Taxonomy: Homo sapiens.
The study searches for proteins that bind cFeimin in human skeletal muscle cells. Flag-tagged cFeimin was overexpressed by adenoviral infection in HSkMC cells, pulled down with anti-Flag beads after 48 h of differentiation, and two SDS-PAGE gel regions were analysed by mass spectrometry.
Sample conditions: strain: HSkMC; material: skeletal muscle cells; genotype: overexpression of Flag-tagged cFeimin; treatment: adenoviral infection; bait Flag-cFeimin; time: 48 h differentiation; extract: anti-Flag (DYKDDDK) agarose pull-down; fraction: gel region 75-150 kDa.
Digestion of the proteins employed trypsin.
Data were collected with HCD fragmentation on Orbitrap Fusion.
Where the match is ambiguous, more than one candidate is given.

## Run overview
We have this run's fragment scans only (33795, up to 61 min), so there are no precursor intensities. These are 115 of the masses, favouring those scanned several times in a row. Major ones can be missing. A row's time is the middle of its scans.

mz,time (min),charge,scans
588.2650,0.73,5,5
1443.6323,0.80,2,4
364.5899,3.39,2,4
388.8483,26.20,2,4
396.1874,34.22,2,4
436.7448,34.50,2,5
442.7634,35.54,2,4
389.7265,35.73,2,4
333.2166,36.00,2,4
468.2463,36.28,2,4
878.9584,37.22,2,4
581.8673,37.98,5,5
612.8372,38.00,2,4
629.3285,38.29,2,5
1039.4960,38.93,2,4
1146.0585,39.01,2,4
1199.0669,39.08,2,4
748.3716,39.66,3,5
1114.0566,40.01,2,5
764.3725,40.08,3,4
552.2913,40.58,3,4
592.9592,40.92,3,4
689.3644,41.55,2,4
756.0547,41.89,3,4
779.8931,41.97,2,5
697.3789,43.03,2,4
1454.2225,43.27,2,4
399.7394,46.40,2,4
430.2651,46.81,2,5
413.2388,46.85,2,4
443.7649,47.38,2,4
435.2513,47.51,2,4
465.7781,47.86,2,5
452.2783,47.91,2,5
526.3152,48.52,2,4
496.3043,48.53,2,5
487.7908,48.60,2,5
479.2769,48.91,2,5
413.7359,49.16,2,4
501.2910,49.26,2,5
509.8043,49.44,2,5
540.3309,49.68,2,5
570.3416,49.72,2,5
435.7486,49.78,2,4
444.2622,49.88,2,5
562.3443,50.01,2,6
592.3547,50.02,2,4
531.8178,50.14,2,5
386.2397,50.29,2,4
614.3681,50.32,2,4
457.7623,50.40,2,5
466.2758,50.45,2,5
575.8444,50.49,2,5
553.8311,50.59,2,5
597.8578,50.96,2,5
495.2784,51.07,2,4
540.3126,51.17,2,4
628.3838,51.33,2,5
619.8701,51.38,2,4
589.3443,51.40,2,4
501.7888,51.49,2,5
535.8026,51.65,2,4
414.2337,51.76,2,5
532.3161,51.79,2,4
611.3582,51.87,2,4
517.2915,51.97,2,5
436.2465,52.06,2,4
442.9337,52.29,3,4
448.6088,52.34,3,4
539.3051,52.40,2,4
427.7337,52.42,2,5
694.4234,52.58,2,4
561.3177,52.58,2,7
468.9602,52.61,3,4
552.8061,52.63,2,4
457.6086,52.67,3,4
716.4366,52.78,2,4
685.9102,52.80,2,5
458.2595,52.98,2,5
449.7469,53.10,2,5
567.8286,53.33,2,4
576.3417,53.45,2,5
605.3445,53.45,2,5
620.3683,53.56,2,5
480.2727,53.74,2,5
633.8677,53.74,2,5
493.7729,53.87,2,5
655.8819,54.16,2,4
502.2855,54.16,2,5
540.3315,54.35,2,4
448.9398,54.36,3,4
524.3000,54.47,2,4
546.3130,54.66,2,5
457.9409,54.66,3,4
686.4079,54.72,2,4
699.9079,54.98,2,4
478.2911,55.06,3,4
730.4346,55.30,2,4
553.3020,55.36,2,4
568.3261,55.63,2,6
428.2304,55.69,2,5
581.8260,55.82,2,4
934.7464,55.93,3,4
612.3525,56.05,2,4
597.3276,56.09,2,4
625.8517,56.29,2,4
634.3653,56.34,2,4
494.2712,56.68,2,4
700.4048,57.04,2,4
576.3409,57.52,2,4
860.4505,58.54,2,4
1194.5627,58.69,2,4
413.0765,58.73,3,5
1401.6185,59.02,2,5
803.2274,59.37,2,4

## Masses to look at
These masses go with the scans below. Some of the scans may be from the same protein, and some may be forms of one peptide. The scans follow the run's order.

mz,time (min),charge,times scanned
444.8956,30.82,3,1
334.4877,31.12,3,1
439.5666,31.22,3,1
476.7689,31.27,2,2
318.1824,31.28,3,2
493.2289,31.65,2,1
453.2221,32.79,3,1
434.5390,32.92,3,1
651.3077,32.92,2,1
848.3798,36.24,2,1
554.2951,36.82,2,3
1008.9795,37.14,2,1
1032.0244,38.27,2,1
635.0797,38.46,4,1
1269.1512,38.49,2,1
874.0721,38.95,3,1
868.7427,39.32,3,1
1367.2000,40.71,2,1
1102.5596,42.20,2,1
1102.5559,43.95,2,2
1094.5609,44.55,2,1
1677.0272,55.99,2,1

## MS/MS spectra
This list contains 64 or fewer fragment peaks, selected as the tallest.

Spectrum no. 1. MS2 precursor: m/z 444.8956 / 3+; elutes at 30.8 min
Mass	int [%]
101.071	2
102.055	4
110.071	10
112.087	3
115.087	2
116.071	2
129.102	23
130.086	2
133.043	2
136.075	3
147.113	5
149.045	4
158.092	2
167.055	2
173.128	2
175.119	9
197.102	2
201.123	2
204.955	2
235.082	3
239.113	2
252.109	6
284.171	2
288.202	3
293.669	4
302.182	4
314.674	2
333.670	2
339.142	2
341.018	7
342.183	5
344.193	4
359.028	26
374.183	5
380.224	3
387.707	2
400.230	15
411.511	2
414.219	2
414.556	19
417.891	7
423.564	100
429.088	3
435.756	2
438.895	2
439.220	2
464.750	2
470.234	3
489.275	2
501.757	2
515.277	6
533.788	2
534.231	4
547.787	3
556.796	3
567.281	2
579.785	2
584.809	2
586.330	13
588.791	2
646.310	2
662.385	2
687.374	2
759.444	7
Peak annotations:
175.119  y1
489.275  y4
586.330  y5
293.669  y5²⁺
400.230  y7²⁺
464.750  y8²⁺
515.277  y9²⁺
534.231  b4
374.183  b6²⁺
579.785  b10²⁺
158.092  y1-NH3
584.809  y10-NH3²⁺
470.234  b4-CH4SO
423.564  parent-CH4SO³⁺
438.895  parent-H2O³⁺
439.220  parent-NH3³⁺
101.071  immonium Q
102.055  immonium E
112.087  immonium R-NH3
Best candidate: M[+15.9949]RTEGRPSVQR
Estimated probability: 0.99
Source protein: Angiomotin (AMOT, Q4VCS5)

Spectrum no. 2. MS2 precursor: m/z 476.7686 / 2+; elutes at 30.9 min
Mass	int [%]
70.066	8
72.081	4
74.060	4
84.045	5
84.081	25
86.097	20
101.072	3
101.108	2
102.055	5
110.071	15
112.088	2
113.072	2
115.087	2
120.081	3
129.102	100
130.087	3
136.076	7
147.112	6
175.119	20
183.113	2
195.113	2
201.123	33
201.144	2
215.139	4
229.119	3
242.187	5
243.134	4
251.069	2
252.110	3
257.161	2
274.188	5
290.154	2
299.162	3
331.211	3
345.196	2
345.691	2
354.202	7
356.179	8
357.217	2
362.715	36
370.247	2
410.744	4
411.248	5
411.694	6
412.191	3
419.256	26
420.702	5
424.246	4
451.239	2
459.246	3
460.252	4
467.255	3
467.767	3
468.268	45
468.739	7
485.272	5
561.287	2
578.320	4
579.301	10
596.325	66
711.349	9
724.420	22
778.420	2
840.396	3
Peak annotations:
175.119  y1
274.188  y2
411.248  y3
468.268  y4
596.325  y5
724.420  y6
362.715  y6²⁺
419.256  y7²⁺
229.119  b2
357.217  b3
485.272  b4
778.420  b7
257.161  y2-NH3
451.239  y4-NH3
579.301  y5-NH3
290.154  y5-NH3²⁺
354.202  y6-NH3²⁺
410.744  y7-NH3²⁺
467.255  b4-H2O
201.123  a2
467.767  parent-H2O²⁺
242.187  internal LK
370.247  internal LKQ
72.081  immonium V
84.045  immonium Q-NH3
84.081  immonium K-NH3
86.097  immonium L/I
101.072  immonium Q
101.108  immonium K
110.071  immonium H
112.088  immonium R-NH3
Best candidate: DLKQGHVR
Estimated probability: 0.99
Source protein: Angiomotin (AMOT, Q4VCS5)

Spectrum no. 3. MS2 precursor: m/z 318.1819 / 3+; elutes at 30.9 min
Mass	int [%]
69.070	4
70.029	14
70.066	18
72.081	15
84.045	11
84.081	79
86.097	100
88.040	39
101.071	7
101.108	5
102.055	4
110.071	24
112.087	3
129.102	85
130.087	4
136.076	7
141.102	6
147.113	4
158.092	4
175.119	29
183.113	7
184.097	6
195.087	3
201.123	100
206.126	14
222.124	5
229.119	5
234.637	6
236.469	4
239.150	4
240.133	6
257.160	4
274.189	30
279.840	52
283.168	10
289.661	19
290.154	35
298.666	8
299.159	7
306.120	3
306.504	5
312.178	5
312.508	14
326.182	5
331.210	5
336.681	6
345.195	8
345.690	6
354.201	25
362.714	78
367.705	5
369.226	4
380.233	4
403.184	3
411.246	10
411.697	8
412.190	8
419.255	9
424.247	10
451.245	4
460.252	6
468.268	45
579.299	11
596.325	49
Same neutral mass as scan 2, in a different charge state and at about the same time. Shared peaks include that scan's b2, y1, y2, y3, y4, y5, y6²⁺ and y7²⁺.
Peak annotations:
175.119  y1
274.189  y2
411.246  y3
206.126  y3²⁺
468.268  y4
234.637  y4²⁺
596.325  y5
298.666  y5²⁺
362.714  y6²⁺
419.255  y7²⁺
279.840  y7³⁺
229.119  b2
158.092  y1-NH3
257.160  y2-NH3
451.245  y4-NH3
579.299  y5-NH3
290.154  y5-NH3²⁺
354.201  y6-NH3²⁺
88.040  a1
201.123  a2
312.178  parent-H2O³⁺
312.508  parent-NH3³⁺
195.087  internal GH
72.081  immonium V
84.045  immonium Q-NH3
84.081  immonium K-NH3
86.097  immonium L/I
101.071  immonium Q
101.108  immonium K
110.071  immonium H
112.087  immonium R-NH3
Best candidate: DLKQGHVR
Estimated probability: 0.99
Source protein: Angiomotin (AMOT, Q4VCS5)

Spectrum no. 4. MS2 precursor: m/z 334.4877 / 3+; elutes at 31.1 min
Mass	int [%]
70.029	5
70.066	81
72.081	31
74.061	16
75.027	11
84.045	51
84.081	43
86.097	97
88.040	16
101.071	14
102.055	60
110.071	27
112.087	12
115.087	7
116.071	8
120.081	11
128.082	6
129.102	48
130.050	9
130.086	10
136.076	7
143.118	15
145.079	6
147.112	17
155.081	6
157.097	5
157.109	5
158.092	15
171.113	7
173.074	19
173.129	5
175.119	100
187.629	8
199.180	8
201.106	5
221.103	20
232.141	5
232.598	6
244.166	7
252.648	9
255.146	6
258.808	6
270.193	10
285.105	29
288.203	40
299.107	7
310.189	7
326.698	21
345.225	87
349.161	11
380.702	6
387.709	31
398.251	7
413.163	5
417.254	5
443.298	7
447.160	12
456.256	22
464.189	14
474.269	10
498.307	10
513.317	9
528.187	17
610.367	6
Peak annotations:
175.119  y1
288.203  y2
345.225  y3
474.269  y4
285.105  b2
413.163  b3
528.187  b4
157.109  y1-H2O
158.092  y1-NH3
270.193  y2-H2O
456.256  y4-H2O
221.103  b2-CH4SO
349.161  b3-CH4SO
464.189  b4-CH4SO
84.045  immonium E-H2O
86.097  immonium L/I
88.040  immonium D
101.071  immonium Q
102.055  immonium E
110.071  immonium H
112.087  immonium R-NH3
Best candidate: M[+15.9949]HQDEGLR
Estimated probability: 0.99
Source protein: Angiomotin (AMOT, Q4VCS5)

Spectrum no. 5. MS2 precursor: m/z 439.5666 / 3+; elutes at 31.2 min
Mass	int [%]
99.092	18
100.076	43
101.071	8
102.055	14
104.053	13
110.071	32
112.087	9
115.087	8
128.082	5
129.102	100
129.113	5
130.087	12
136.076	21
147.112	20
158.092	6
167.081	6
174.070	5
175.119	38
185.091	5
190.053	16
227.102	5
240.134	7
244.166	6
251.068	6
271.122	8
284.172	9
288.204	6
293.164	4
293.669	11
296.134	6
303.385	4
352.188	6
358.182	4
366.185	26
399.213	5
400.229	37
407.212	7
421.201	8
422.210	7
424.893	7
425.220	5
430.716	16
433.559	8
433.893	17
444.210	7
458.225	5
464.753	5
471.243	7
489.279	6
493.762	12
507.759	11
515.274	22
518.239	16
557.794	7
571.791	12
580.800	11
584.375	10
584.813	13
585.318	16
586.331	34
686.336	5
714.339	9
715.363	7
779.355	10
Relative to scan 1, the neutral mass is about 15.99 Da lighter. Shared peaks include that scan's y1, y4, y5, y5²⁺, y7²⁺, y8²⁺ and y9²⁺. Moved by the same mass, divided by the ion's charge: that scan's b4 to 518.239, b6²⁺ to 366.185, b10²⁺ to 571.791.
Peak annotations:
175.119  y1
489.279  y4
586.331  y5
293.669  y5²⁺
400.229  y7²⁺
464.753  y8²⁺
515.274  y9²⁺
518.239  b4
366.185  b6²⁺
458.225  b8²⁺
507.759  b9²⁺
571.791  b10²⁺
158.092  y1-NH3
584.813  y10-NH3²⁺
271.122  b2-NH3
714.339  b6-NH3
433.559  parent-H2O³⁺
433.893  parent-NH3³⁺
101.071  immonium Q
102.055  immonium E
104.053  immonium M
112.087  immonium R-NH3
129.113  immonium R
585.318  y10-NH3²⁺ isotope
Best candidate: MRTEGRPSVQR
Estimated probability: 0.99
Source protein: Angiomotin (AMOT, Q4VCS5)

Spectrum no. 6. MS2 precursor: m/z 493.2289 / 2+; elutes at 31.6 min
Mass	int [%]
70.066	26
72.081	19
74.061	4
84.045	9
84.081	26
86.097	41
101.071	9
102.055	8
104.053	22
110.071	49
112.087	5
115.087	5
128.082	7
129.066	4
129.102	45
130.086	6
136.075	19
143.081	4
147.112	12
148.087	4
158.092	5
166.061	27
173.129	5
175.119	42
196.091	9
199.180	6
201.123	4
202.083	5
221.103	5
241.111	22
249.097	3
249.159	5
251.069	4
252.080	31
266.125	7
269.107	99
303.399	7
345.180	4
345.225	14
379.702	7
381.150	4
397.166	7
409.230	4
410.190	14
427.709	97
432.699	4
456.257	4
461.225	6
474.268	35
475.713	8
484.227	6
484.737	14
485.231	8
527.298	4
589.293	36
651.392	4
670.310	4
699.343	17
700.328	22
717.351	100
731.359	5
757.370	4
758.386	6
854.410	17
Compared with scan 4, the neutral mass is about 16.00 Da lighter. Recurring here: that scan's y1, y3 and y4. Shifted by that mass: that scan's b2 to 269.107, b3 to 397.166.
Peak annotations:
175.119  y1
345.225  y3
474.268  y4
589.293  y5
717.351  y6
854.410  y7
427.709  y7²⁺
269.107  b2
397.166  b3
158.092  y1-NH3
456.257  y4-H2O
699.343  y6-H2O
700.328  y6-NH3
241.111  a2
484.227  parent-H2O²⁺
266.125  internal HQ
381.150  internal HQD
84.045  immonium E-H2O
86.097  immonium L/I
101.071  immonium Q
102.055  immonium E
104.053  immonium M
110.071  immonium H
112.087  immonium R-NH3
Best candidate: MHQDEGLR
Estimated probability: 0.99
Source protein: Angiomotin (AMOT, Q4VCS5)

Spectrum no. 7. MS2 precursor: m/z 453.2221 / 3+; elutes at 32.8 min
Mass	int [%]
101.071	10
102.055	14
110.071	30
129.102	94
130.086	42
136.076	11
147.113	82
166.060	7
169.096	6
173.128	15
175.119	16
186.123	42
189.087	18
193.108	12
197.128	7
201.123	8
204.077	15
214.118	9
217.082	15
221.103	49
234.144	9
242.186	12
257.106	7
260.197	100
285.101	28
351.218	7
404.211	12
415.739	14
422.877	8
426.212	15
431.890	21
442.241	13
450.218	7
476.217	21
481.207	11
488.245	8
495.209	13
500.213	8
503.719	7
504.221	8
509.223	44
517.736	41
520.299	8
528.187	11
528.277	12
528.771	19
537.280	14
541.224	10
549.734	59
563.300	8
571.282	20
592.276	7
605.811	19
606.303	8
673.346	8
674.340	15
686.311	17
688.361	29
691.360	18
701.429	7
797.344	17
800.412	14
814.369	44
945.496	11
Against scan 4, the neutral mass is about 356.20 Da heavier. The peaks in common include scan 4's b2 and b4. Moved by the same mass: that scan's y3 to 701.429 (y6 here).
Peak annotations:
147.113  y1
260.197  y2
701.429  y6
351.218  y6²⁺
415.739  y7²⁺
945.496  y8
537.280  y9²⁺
605.811  y10²⁺
404.211  y10³⁺
285.101  b2
528.187  b4
549.734  b9²⁺
129.102  y1-H2O
130.086  y1-NH3
242.186  y2-H2O
528.277  y9-H2O²⁺
528.771  y9-NH3²⁺
221.103  b2-CH4SO
541.224  b9-NH3²⁺
257.106  a2
431.890  parent-CH4SO³⁺
442.241  internal GLRD
101.071  immonium Q
102.055  immonium E
110.071  immonium H
Best candidate: M[+15.9949]HQDEGLRDLK
Estimated probability: 0.98
Source protein: Angiomotin (AMOT, Q4VCS5)

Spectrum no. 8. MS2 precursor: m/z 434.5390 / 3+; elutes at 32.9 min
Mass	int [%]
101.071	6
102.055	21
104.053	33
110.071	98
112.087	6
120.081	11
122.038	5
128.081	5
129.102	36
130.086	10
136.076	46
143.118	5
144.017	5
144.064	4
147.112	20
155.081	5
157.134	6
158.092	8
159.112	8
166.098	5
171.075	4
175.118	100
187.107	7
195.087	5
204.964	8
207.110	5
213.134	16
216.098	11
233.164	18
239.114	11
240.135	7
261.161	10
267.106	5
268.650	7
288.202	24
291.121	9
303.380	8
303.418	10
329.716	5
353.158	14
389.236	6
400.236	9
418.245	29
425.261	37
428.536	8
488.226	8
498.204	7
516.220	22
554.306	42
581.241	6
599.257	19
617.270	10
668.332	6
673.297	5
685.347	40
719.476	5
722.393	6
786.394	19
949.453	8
Peak annotations:
175.118  y1
288.202  y2
425.261  y3
213.134  y3²⁺
554.306  y4
685.347  y5
786.394  y6
949.453  y7
239.114  b2
353.158  b3
516.220  b4
617.270  b5
158.092  y1-NH3
268.650  y4-H2O²⁺
498.204  b4-H2O
599.257  b5-H2O
488.226  a4
428.536  parent-H2O³⁺
216.098  internal TN
102.055  immonium E
104.053  immonium M
110.071  immonium H
112.087  immonium R-NH3
136.076  immonium Y
Best candidate: HTNYTMEHIR
Estimated probability: 0.99
Source protein: Alpha-actinin-4 (ACTN4, O43707) (or a close relative)

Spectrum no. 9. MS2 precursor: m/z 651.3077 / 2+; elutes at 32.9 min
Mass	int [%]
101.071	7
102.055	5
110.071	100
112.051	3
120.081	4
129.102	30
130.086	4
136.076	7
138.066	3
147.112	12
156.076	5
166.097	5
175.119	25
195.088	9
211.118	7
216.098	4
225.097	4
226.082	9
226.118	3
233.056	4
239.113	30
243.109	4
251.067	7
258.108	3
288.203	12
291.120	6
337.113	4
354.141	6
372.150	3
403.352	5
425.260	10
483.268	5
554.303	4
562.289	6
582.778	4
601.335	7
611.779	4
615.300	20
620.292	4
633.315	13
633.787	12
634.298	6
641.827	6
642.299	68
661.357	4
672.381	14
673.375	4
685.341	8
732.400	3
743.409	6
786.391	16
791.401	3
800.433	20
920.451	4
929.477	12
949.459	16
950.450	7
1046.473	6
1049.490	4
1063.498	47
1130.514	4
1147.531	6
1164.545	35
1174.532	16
The same neutral mass as scan 8, in a different charge state and at about the same time. The peaks in common include scan 8's b2, y1, y2, y3, y4, y5, y6 and y7.
Peak annotations:
175.119  y1
288.203  y2
425.260  y3
554.303  y4
685.341  y5
786.391  y6
949.459  y7
1063.498  y8
1164.545  y9
582.778  y9²⁺
239.113  b2
1046.473  y8-NH3
211.118  a2
642.299  parent-H2O²⁺
216.098  internal TN
102.055  immonium E
110.071  immonium H
136.076  immonium Y
Best candidate: HTNYTMEHIR
Estimated probability: 0.99
Source protein: Alpha-actinin-4 (ACTN4, O43707) (or a close relative)

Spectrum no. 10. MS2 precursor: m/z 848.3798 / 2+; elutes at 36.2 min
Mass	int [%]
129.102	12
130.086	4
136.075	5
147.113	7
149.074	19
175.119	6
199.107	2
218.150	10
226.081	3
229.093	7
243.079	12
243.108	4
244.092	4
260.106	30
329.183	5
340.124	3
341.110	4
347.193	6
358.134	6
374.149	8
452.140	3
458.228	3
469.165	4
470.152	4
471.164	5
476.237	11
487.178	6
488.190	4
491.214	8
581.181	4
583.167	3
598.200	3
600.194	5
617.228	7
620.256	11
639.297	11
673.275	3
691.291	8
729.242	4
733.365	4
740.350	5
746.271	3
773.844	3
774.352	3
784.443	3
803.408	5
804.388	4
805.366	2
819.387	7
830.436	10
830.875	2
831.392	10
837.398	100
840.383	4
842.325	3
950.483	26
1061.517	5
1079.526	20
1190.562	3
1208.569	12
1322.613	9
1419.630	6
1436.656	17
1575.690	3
Peak annotations:
147.113  y1
218.150  y2
347.193  y3
476.237  y4
639.297  y5
740.350  y6
837.398  y7
950.483  y8
1079.526  y9
1208.569  y10
1322.613  y11
1436.656  y12
260.106  b2
374.149  b3
488.190  b4
617.228  b5
746.271  b6
129.102  y1-H2O
130.086  y1-NH3
329.183  y3-H2O
458.228  y4-H2O
819.387  y7-H2O
1061.517  y9-H2O
1190.562  y10-H2O
1419.630  y12-NH3
774.352  y13-NH3²⁺
243.079  b2-NH3
471.164  b4-NH3
199.107  internal PT
226.081  internal NE-H2O
229.093  internal NN
243.108  internal QN
244.092  internal NE
340.124  internal NNE-H2O
358.134  internal NNE
487.178  internal NNEE
491.214  internal PTYE
620.256  internal PTYEE
691.291  internal PTYEEA
136.075  immonium Y
Best candidate: MQNNEELPTYEEAK
Estimated probability: 0.99
Source protein: Angiomotin (AMOT, Q4VCS5)

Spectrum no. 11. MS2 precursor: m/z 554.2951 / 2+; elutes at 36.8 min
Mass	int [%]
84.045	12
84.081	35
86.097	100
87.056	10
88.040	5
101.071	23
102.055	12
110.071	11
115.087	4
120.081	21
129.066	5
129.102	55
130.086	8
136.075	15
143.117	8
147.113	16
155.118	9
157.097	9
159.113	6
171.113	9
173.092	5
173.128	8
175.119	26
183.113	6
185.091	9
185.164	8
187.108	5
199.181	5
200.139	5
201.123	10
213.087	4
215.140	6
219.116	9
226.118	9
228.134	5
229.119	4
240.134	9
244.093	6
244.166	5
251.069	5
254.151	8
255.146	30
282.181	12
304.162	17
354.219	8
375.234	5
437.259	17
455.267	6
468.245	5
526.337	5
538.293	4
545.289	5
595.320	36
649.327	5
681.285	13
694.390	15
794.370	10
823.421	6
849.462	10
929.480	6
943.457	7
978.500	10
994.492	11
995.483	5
Peak annotations:
175.119  y1
375.234  y3
538.293  y4
595.320  y5
694.390  y6
823.421  y7
994.492  y9
171.113  b2
143.117  a2
545.289  parent-H2O²⁺
84.045  immonium E-H2O
86.097  immonium L/I
87.056  immonium N
102.055  immonium E
136.075  immonium Y
Best candidate: LGNEVGYSIR
Estimated probability: 0.99
Source protein: Pre-mRNA-splicing factor ATP-dependent RNA helicase DHX16 (DHX16, O60231)

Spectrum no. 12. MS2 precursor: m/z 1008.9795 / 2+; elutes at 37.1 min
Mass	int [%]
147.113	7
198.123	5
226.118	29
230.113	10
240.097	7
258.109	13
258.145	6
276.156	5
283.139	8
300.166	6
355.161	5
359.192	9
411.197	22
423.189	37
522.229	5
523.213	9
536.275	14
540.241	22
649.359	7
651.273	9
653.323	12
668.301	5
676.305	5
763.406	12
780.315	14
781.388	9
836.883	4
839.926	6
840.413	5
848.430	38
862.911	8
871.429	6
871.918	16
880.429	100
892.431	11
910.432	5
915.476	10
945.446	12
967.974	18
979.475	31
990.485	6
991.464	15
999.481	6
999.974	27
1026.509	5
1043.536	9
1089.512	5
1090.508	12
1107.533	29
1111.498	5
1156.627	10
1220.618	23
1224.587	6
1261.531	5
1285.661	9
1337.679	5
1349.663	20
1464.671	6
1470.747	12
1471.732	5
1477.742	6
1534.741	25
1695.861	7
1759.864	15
Peak annotations:
147.113  y1
276.156  y2
423.189  y3
536.275  y4
649.359  y5
763.406  y6
979.475  y8
1107.533  y9
1220.618  y10
1349.663  y11
1534.741  y13
1759.864  y15
880.429  y15²⁺
258.109  b2
355.161  b3
540.241  b5
668.301  b6
910.432  b8
258.145  y2-H2O
359.192  y3-CH4SO
915.476  y8-CH4SO
1043.536  y9-CH4SO
1090.508  y9-NH3
1156.627  y10-CH4SO
1285.661  y11-CH4SO
1470.747  y13-CH4SO
1695.861  y15-CH4SO
848.430  y15-CH4SO²⁺
871.429  y15-H2O²⁺
871.918  y15-NH3²⁺
240.097  b2-H2O
522.229  b5-H2O
523.213  b5-NH3
651.273  b6-NH3
780.315  b7-NH3
1464.671  b13-NH3
230.113  a2
999.974  parent-H2O²⁺
198.123  internal PQ-CO
226.118  internal PQ
283.139  internal PQG
411.197  internal PQGQ
653.323  internal PQGQEI
Best candidate: QEPQGQEIQSENLIM[+15.9949]EK
Estimated probability: 0.99
Source protein: Angiomotin (AMOT, Q4VCS5)

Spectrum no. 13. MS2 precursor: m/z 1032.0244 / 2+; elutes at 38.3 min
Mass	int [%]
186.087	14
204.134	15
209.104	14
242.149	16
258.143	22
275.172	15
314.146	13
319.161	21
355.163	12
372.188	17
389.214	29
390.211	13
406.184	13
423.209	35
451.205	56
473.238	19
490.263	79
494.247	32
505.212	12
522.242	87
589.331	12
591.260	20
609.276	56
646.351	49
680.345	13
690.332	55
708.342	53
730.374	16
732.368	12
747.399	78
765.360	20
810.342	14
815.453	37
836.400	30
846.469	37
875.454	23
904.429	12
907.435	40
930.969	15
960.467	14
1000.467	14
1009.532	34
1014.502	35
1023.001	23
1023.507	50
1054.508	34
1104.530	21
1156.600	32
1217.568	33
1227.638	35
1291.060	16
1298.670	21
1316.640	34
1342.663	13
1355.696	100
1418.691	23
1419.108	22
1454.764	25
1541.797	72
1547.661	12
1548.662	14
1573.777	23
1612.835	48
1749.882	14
Peak annotations:
275.172  y2
389.214  y3
490.263  y4
589.331  y5
646.351  y6
747.399  y7
846.469  y8
1009.532  y9
1156.600  y10
1227.638  y11
1298.670  y12
1355.696  y13
1454.764  y14
1541.797  y15
1612.835  y16
1749.882  y17
875.454  y17²⁺
186.087  b2
314.146  b3
451.205  b4
522.242  b5
609.276  b6
708.342  b7
765.360  b8
836.400  b9
907.435  b10
1054.508  b11
1217.568  b12
1316.640  b13
1573.777  b16
258.143  y2-NH3
372.188  y3-NH3
473.238  y4-NH3
730.374  y7-NH3
930.969  y18-NH3²⁺
505.212  b5-NH3
591.260  b6-H2O
690.332  b7-H2O
423.209  a4
494.247  a5
680.345  a7
1023.507  parent-NH3²⁺
209.104  internal HA
Best candidate: GQQHASVGAAFYVTGVTNQK
Estimated probability: 0.99
Source protein: Angiomotin (AMOT, Q4VCS5)

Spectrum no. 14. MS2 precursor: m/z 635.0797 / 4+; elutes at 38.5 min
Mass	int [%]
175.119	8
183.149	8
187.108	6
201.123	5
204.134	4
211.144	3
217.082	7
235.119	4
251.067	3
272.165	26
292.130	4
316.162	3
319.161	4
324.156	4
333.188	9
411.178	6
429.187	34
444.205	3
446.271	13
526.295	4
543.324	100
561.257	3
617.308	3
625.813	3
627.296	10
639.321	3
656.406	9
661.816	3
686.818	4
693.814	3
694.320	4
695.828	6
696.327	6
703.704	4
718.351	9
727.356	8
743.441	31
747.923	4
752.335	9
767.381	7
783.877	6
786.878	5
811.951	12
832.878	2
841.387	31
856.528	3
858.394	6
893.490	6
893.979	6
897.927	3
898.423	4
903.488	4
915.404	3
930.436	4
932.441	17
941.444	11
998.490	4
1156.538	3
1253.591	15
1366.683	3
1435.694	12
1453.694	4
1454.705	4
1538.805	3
Peak annotations:
175.119  y1
333.188  y3
446.271  y4
543.324  y5
272.165  y5²⁺
656.406  y6
743.441  y7
856.528  y8
747.923  y14²⁺
811.951  y16²⁺
893.490  y17²⁺
703.704  y20³⁺
292.130  b2
429.187  b3
752.335  b6
915.404  b7
783.877  b14²⁺
841.387  b15²⁺
561.257  b15³⁺
897.927  b16²⁺
941.444  b17²⁺
316.162  y3-NH3
526.295  y5-NH3
411.178  b3-H2O
832.878  b15-NH3²⁺
932.441  b17-H2O²⁺
183.149  internal LP-CO
201.123  internal IS
211.144  internal LP
235.119  internal HP
324.156  internal PPE
444.205  internal QDIS
898.423  b16²⁺ isotope
Best candidate: YQHPPEYGAARPAQDISLPLSAR
Estimated probability: 0.99
Source protein: Angiomotin (AMOT, Q4VCS5)

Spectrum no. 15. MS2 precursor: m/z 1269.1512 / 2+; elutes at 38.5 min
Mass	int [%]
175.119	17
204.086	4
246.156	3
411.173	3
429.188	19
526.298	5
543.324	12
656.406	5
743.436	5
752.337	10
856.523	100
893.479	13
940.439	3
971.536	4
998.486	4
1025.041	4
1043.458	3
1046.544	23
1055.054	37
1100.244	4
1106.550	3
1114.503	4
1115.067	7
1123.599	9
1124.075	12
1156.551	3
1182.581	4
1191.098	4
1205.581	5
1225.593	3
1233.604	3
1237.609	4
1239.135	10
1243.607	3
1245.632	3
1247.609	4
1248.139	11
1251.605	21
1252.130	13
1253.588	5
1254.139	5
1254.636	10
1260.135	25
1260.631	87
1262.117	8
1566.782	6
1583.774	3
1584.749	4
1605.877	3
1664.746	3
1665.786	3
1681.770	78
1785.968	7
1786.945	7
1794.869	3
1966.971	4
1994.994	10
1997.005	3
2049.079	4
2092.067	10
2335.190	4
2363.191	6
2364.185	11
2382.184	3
Same neutral mass as scan 14, in a different charge state and at about the same time. Shared peaks include scan 14's b3, b6, y1, y5, y6, y7, y8 and y17²⁺.
Peak annotations:
175.119  y1
246.156  y2
543.324  y5
656.406  y6
743.436  y7
856.523  y8
971.536  y9
1785.968  y17
893.479  y17²⁺
1055.054  y20²⁺
1123.599  y21²⁺
429.188  b3
752.337  b6
1043.458  b9
1114.503  b10
1681.770  b15
1794.869  b16
1994.994  b18
2363.191  b22
526.298  y5-NH3
1605.877  y16-NH3
2092.067  y20-NH3
1046.544  y20-NH3²⁺
1115.067  y21-NH3²⁺
411.173  b3-H2O
1253.588  b11-NH3
1664.746  b15-NH3
1966.971  a18
2335.190  a22
1260.135  parent-H2O²⁺
1260.631  parent-NH3²⁺
2364.185  b22 isotope
Best candidate: YQHPPEYGAARPAQDISLPLSAR
Estimated probability: 0.99
Source protein: Angiomotin (AMOT, Q4VCS5)

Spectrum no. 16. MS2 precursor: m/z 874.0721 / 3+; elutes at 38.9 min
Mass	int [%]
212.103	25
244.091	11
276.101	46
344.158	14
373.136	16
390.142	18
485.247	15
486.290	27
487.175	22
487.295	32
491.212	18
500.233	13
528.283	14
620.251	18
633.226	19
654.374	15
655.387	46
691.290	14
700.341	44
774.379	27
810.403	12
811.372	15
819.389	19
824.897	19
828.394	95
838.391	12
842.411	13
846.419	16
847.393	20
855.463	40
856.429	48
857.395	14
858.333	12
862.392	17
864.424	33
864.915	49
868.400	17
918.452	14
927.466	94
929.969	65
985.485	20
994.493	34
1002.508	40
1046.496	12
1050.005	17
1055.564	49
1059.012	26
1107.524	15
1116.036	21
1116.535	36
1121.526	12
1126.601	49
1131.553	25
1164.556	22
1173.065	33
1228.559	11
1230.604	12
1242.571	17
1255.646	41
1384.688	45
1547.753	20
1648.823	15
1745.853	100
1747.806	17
Peak annotations:
485.247  y3
700.341  y5
828.394  y6
927.466  y7
1055.564  y8
528.283  y8²⁺
1126.601  y9
1255.646  y10
1384.688  y11
1547.753  y12
774.379  y12²⁺
824.897  y13²⁺
1745.853  y14
929.969  y15²⁺
994.493  y16²⁺
1059.012  y17²⁺
1116.036  y18²⁺
1173.065  y19²⁺
276.101  b2
390.142  b3
633.226  b5
811.372  y6-NH3
864.424  y14-H2O²⁺
864.915  y14-NH3²⁺
985.485  y16-H2O²⁺
1050.005  y17-H2O²⁺
1107.524  y18-NH3²⁺
1164.556  y19-NH3²⁺
1228.559  y20-NH3²⁺
212.103  b2-CH4SO
858.333  b7-NH3
868.400  parent-NH3³⁺
244.091  internal NE
344.158  internal QSQ
373.136  internal NEE
487.175  internal NNEE
491.212  internal PTYE
691.290  internal PTYEEA
1116.535  y18²⁺ isotope
Best candidate: M[+15.9949]QNNEELPTYEEAKVQSQYFR
Estimated probability: 0.99
Source protein: Angiomotin (AMOT, Q4VCS5)

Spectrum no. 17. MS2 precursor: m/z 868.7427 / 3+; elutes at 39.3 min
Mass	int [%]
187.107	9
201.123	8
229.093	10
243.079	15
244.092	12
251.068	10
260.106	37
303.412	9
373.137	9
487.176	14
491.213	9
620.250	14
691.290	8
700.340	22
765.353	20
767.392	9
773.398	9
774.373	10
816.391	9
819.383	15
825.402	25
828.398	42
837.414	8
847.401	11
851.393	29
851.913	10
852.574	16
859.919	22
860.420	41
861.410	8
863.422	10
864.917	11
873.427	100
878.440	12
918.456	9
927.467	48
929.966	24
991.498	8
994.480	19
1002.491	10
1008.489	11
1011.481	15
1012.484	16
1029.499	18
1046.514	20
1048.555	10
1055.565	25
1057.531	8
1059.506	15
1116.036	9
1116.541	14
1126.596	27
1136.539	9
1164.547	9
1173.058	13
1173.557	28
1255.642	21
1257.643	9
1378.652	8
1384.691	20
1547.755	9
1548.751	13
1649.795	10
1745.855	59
Relative to scan 16, the neutral mass is about 15.99 Da lighter. The peaks in common include scan 16's y11, y12, y12²⁺, y14, y15²⁺, y16²⁺, y18²⁺ and y19²⁺. Moved by the same mass: scan 16's b2 to 260.106.
Peak annotations:
700.340  y5
828.398  y6
927.467  y7
1055.565  y8
1126.596  y9
1255.642  y10
1384.691  y11
1547.755  y12
774.373  y12²⁺
1745.855  y14
873.427  y14²⁺
929.966  y15²⁺
994.480  y16²⁺
1116.036  y18²⁺
1173.058  y19²⁺
260.106  b2
816.391  y13-NH3²⁺
864.917  y14-NH3²⁺
1164.547  y19-NH3²⁺
243.079  b2-NH3
229.093  internal NN
244.092  internal NE
373.137  internal NEE
487.176  internal NNEE
491.213  internal PTYE
691.290  internal PTYEEA
1116.541  y18²⁺ isotope
1173.557  y19²⁺ isotope
1548.751  y12 isotope
Best candidate: MQNNEELPTYEEAKVQSQYFR
Estimated probability: 0.99
Source protein: Angiomotin (AMOT, Q4VCS5)

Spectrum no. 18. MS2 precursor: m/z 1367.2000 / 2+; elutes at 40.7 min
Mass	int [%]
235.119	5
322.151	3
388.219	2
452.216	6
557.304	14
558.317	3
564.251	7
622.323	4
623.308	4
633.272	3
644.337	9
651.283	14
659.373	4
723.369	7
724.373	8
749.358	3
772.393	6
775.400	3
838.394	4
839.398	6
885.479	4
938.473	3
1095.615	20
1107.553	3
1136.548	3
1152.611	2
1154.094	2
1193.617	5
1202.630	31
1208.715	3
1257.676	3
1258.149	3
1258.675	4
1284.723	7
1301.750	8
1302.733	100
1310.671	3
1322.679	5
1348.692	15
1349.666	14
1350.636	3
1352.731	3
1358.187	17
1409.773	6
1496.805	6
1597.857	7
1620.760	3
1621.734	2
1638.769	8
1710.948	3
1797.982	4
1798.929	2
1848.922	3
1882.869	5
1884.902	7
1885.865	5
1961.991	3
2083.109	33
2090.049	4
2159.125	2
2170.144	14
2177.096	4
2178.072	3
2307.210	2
Peak annotations:
557.304  y5
644.337  y6
772.393  y7
885.479  y8
1095.615  y10
1208.715  y11
1409.773  y14
1496.805  y15
1597.857  y16
1710.948  y17
1797.982  y18
2083.109  y21
2170.144  y22
2307.210  y23
1154.094  y23²⁺
1202.630  y24²⁺
564.251  b5
651.283  b6
1136.548  b11
1638.769  b17
1848.922  b19
1961.991  b20
2090.049  b21
2177.096  b22
1193.617  y24-H2O²⁺
1258.149  y25-NH3²⁺
633.272  b6-H2O
1620.760  b17-H2O
1621.734  b17-NH3
1358.187  parent-H2O²⁺
235.119  internal PH
322.151  internal PHS
Best candidate: NSQPHSPTSSLTSGGSLPLLQSPPSTR
Estimated probability: 0.99
Source protein: Angiomotin (AMOT, Q4VCS5)

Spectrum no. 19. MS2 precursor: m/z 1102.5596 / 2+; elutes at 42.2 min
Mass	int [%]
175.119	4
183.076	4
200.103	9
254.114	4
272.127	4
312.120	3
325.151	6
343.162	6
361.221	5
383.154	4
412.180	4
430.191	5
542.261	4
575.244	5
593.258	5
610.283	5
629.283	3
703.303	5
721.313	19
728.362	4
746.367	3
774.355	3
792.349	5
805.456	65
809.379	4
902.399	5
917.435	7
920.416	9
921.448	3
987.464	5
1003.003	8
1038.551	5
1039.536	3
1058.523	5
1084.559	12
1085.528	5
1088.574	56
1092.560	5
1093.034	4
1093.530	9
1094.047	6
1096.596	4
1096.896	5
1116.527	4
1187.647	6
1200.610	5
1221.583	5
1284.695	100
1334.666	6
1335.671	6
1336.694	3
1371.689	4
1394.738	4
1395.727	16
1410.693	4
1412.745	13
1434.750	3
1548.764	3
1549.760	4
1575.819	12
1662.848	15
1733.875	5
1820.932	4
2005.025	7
Peak annotations:
175.119  y1
361.221  y3
805.456  y7
1088.574  y10
1187.647  y11
1284.695  y12
1412.745  y13
1575.819  y14
1662.848  y15
1733.875  y16
1820.932  y17
2005.025  y19
1003.003  y19²⁺
200.103  b2
542.261  b6
629.283  b7
792.349  b8
920.416  b9
1116.527  b11
1394.738  y13-H2O
1395.727  y13-NH3
1058.523  y20-NH3²⁺
183.076  b2-NH3
774.355  b8-H2O
902.399  b9-H2O
1093.530  parent-H2O²⁺
1094.047  parent-NH3²⁺
343.162  internal PSSA
430.191  internal PSSAS
593.258  internal PSSASY
Best candidate: AQPSSASYQPVPADP[+15.9949]FAIVSR
Estimated probability: 0.70
Source protein: Angiomotin (AMOT, Q4VCS5), if the peptide is right

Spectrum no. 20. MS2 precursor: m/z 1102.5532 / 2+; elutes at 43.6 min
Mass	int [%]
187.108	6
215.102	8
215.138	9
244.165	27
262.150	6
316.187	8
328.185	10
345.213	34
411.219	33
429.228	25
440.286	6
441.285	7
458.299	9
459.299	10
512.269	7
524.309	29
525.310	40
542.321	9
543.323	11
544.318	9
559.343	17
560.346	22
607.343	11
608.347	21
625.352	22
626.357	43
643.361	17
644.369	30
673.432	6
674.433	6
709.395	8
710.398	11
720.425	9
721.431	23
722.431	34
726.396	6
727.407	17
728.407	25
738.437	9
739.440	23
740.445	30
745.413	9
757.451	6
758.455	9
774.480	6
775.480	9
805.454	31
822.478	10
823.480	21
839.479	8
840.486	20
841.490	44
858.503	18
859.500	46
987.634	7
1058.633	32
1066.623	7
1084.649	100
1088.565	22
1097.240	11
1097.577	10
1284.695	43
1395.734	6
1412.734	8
Peak annotations:
262.150  y2
805.454  y7
1088.565  y10
1284.695  y12
1412.734  y13
1395.734  y13-NH3
Best candidate: AQPSSASYQPVPADP[+15.9949]FAIVSR
Estimated probability: 0.35
Source protein: Angiomotin (AMOT, Q4VCS5), if the peptide is right

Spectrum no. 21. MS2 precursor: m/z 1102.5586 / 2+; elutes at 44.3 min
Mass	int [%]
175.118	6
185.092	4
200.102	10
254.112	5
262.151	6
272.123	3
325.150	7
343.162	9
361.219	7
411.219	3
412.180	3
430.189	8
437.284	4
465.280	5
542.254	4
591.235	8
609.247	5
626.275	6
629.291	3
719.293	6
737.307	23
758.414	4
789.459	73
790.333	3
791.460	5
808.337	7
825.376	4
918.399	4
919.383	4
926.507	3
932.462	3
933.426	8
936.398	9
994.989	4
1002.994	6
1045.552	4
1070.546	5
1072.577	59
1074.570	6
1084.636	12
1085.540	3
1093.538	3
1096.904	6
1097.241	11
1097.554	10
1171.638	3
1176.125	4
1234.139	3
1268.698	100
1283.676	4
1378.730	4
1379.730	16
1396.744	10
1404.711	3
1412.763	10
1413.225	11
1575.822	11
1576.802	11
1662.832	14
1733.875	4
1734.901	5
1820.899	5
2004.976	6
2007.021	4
Peak annotations: nothing assigned
Best candidate: unknown

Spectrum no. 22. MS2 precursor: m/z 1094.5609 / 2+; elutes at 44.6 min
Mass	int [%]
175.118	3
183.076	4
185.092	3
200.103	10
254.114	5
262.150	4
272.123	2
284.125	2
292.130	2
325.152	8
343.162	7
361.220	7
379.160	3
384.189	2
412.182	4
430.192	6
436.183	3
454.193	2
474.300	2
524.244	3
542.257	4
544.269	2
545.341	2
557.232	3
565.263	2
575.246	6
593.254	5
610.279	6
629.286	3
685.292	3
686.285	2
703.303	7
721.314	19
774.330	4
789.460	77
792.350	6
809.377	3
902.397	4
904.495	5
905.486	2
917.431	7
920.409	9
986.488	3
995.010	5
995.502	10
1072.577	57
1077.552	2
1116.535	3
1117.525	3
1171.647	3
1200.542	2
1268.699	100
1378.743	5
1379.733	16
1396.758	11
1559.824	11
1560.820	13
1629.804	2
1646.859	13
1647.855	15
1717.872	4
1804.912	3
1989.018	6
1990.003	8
Peak annotations:
175.118  y1
262.150  y2
361.220  y3
474.300  y4
545.341  y5
789.460  y7
904.495  y8
1072.577  y10
1171.647  y11
1268.699  y12
1396.758  y13
1559.824  y14
1646.859  y15
1717.872  y16
1804.912  y17
1989.018  y19
995.010  y19²⁺
200.103  b2
384.189  b4
542.257  b6
629.286  b7
792.350  b8
920.409  b9
1116.535  b11
1378.743  y13-H2O
1379.733  y13-NH3
1629.804  y15-NH3
986.488  y19-NH3²⁺
183.076  b2-NH3
454.193  b5-NH3
524.244  b6-H2O
774.330  b8-H2O
902.397  b9-H2O
185.092  internal PS
254.114  internal PSS-H2O
272.123  internal PSS
284.125  internal PAD
292.130  internal YQ
343.162  internal PSSA
379.160  internal SYQ
430.192  internal PSSAS
593.254  internal PSSASY
1560.820  y14 isotope
1647.855  y15 isotope
Best candidate: AQPSSASYQPVPADPFAIVSR
Estimated probability: 0.99
Source protein: Angiomotin (AMOT, Q4VCS5)

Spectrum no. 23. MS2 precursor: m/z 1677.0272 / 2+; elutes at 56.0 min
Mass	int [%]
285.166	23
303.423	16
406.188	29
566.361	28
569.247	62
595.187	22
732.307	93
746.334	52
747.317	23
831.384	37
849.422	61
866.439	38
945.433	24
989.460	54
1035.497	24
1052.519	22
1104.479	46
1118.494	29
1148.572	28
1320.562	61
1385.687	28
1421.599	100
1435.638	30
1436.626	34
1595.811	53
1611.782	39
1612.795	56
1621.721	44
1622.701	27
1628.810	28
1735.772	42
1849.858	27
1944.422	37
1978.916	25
Peak annotations: nothing assigned
Best candidate: no peptide assigned

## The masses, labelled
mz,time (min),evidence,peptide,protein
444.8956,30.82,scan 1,M[+15.9949]RTEGRPSVQR,AMOT
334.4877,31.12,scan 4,M[+15.9949]HQDEGLR,AMOT
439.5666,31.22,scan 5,MRTEGRPSVQR,AMOT
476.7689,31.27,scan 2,DLKQGHVR,AMOT
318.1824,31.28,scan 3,DLKQGHVR,AMOT
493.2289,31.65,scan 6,MHQDEGLR,AMOT
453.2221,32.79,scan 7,M[+15.9949]HQDEGLRDLK,AMOT
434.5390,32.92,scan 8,HTNYTMEHIR,ACTN4 (or a close relative)
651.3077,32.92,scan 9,HTNYTMEHIR,ACTN4 (or a close relative)
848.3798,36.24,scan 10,MQNNEELPTYEEAK,AMOT
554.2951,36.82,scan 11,LGNEVGYSIR,DHX16
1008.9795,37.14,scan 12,QEPQGQEIQSENLIM[+15.9949]EK,AMOT
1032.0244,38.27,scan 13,GQQHASVGAAFYVTGVTNQK,AMOT
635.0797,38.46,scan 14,YQHPPEYGAARPAQDISLPLSAR,AMOT
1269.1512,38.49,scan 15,YQHPPEYGAARPAQDISLPLSAR,AMOT
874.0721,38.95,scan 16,M[+15.9949]QNNEELPTYEEAKVQSQYFR,AMOT
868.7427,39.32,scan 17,MQNNEELPTYEEAKVQSQYFR,AMOT
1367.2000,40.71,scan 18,NSQPHSPTSSLTSGGSLPLLQSPPSTR,AMOT
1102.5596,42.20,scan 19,AQPSSASYQPVPADP[+15.9949]FAIVSR (uncertain),"AMOT, if the peptide is right"
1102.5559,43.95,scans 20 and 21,AQPSSASYQPVPADP[+15.9949]FAIVSR (only a guess),"AMOT, if the peptide is right"
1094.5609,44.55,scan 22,AQPSSASYQPVPADPFAIVSR,AMOT
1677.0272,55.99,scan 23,unknown,-

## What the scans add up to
- Scans 1, 2, 3, 4, 5, 6, 7, 10, 12, 13, 14, 15, 16, 17, 18 and 22: 11 peptides of Angiomotin (AMOT, Q4VCS5). These scans cover residues 78-94, 100-151, 157-172, 281-330 and 413-433 of its 1084 residues. Scans 19 and 20 may belong here too.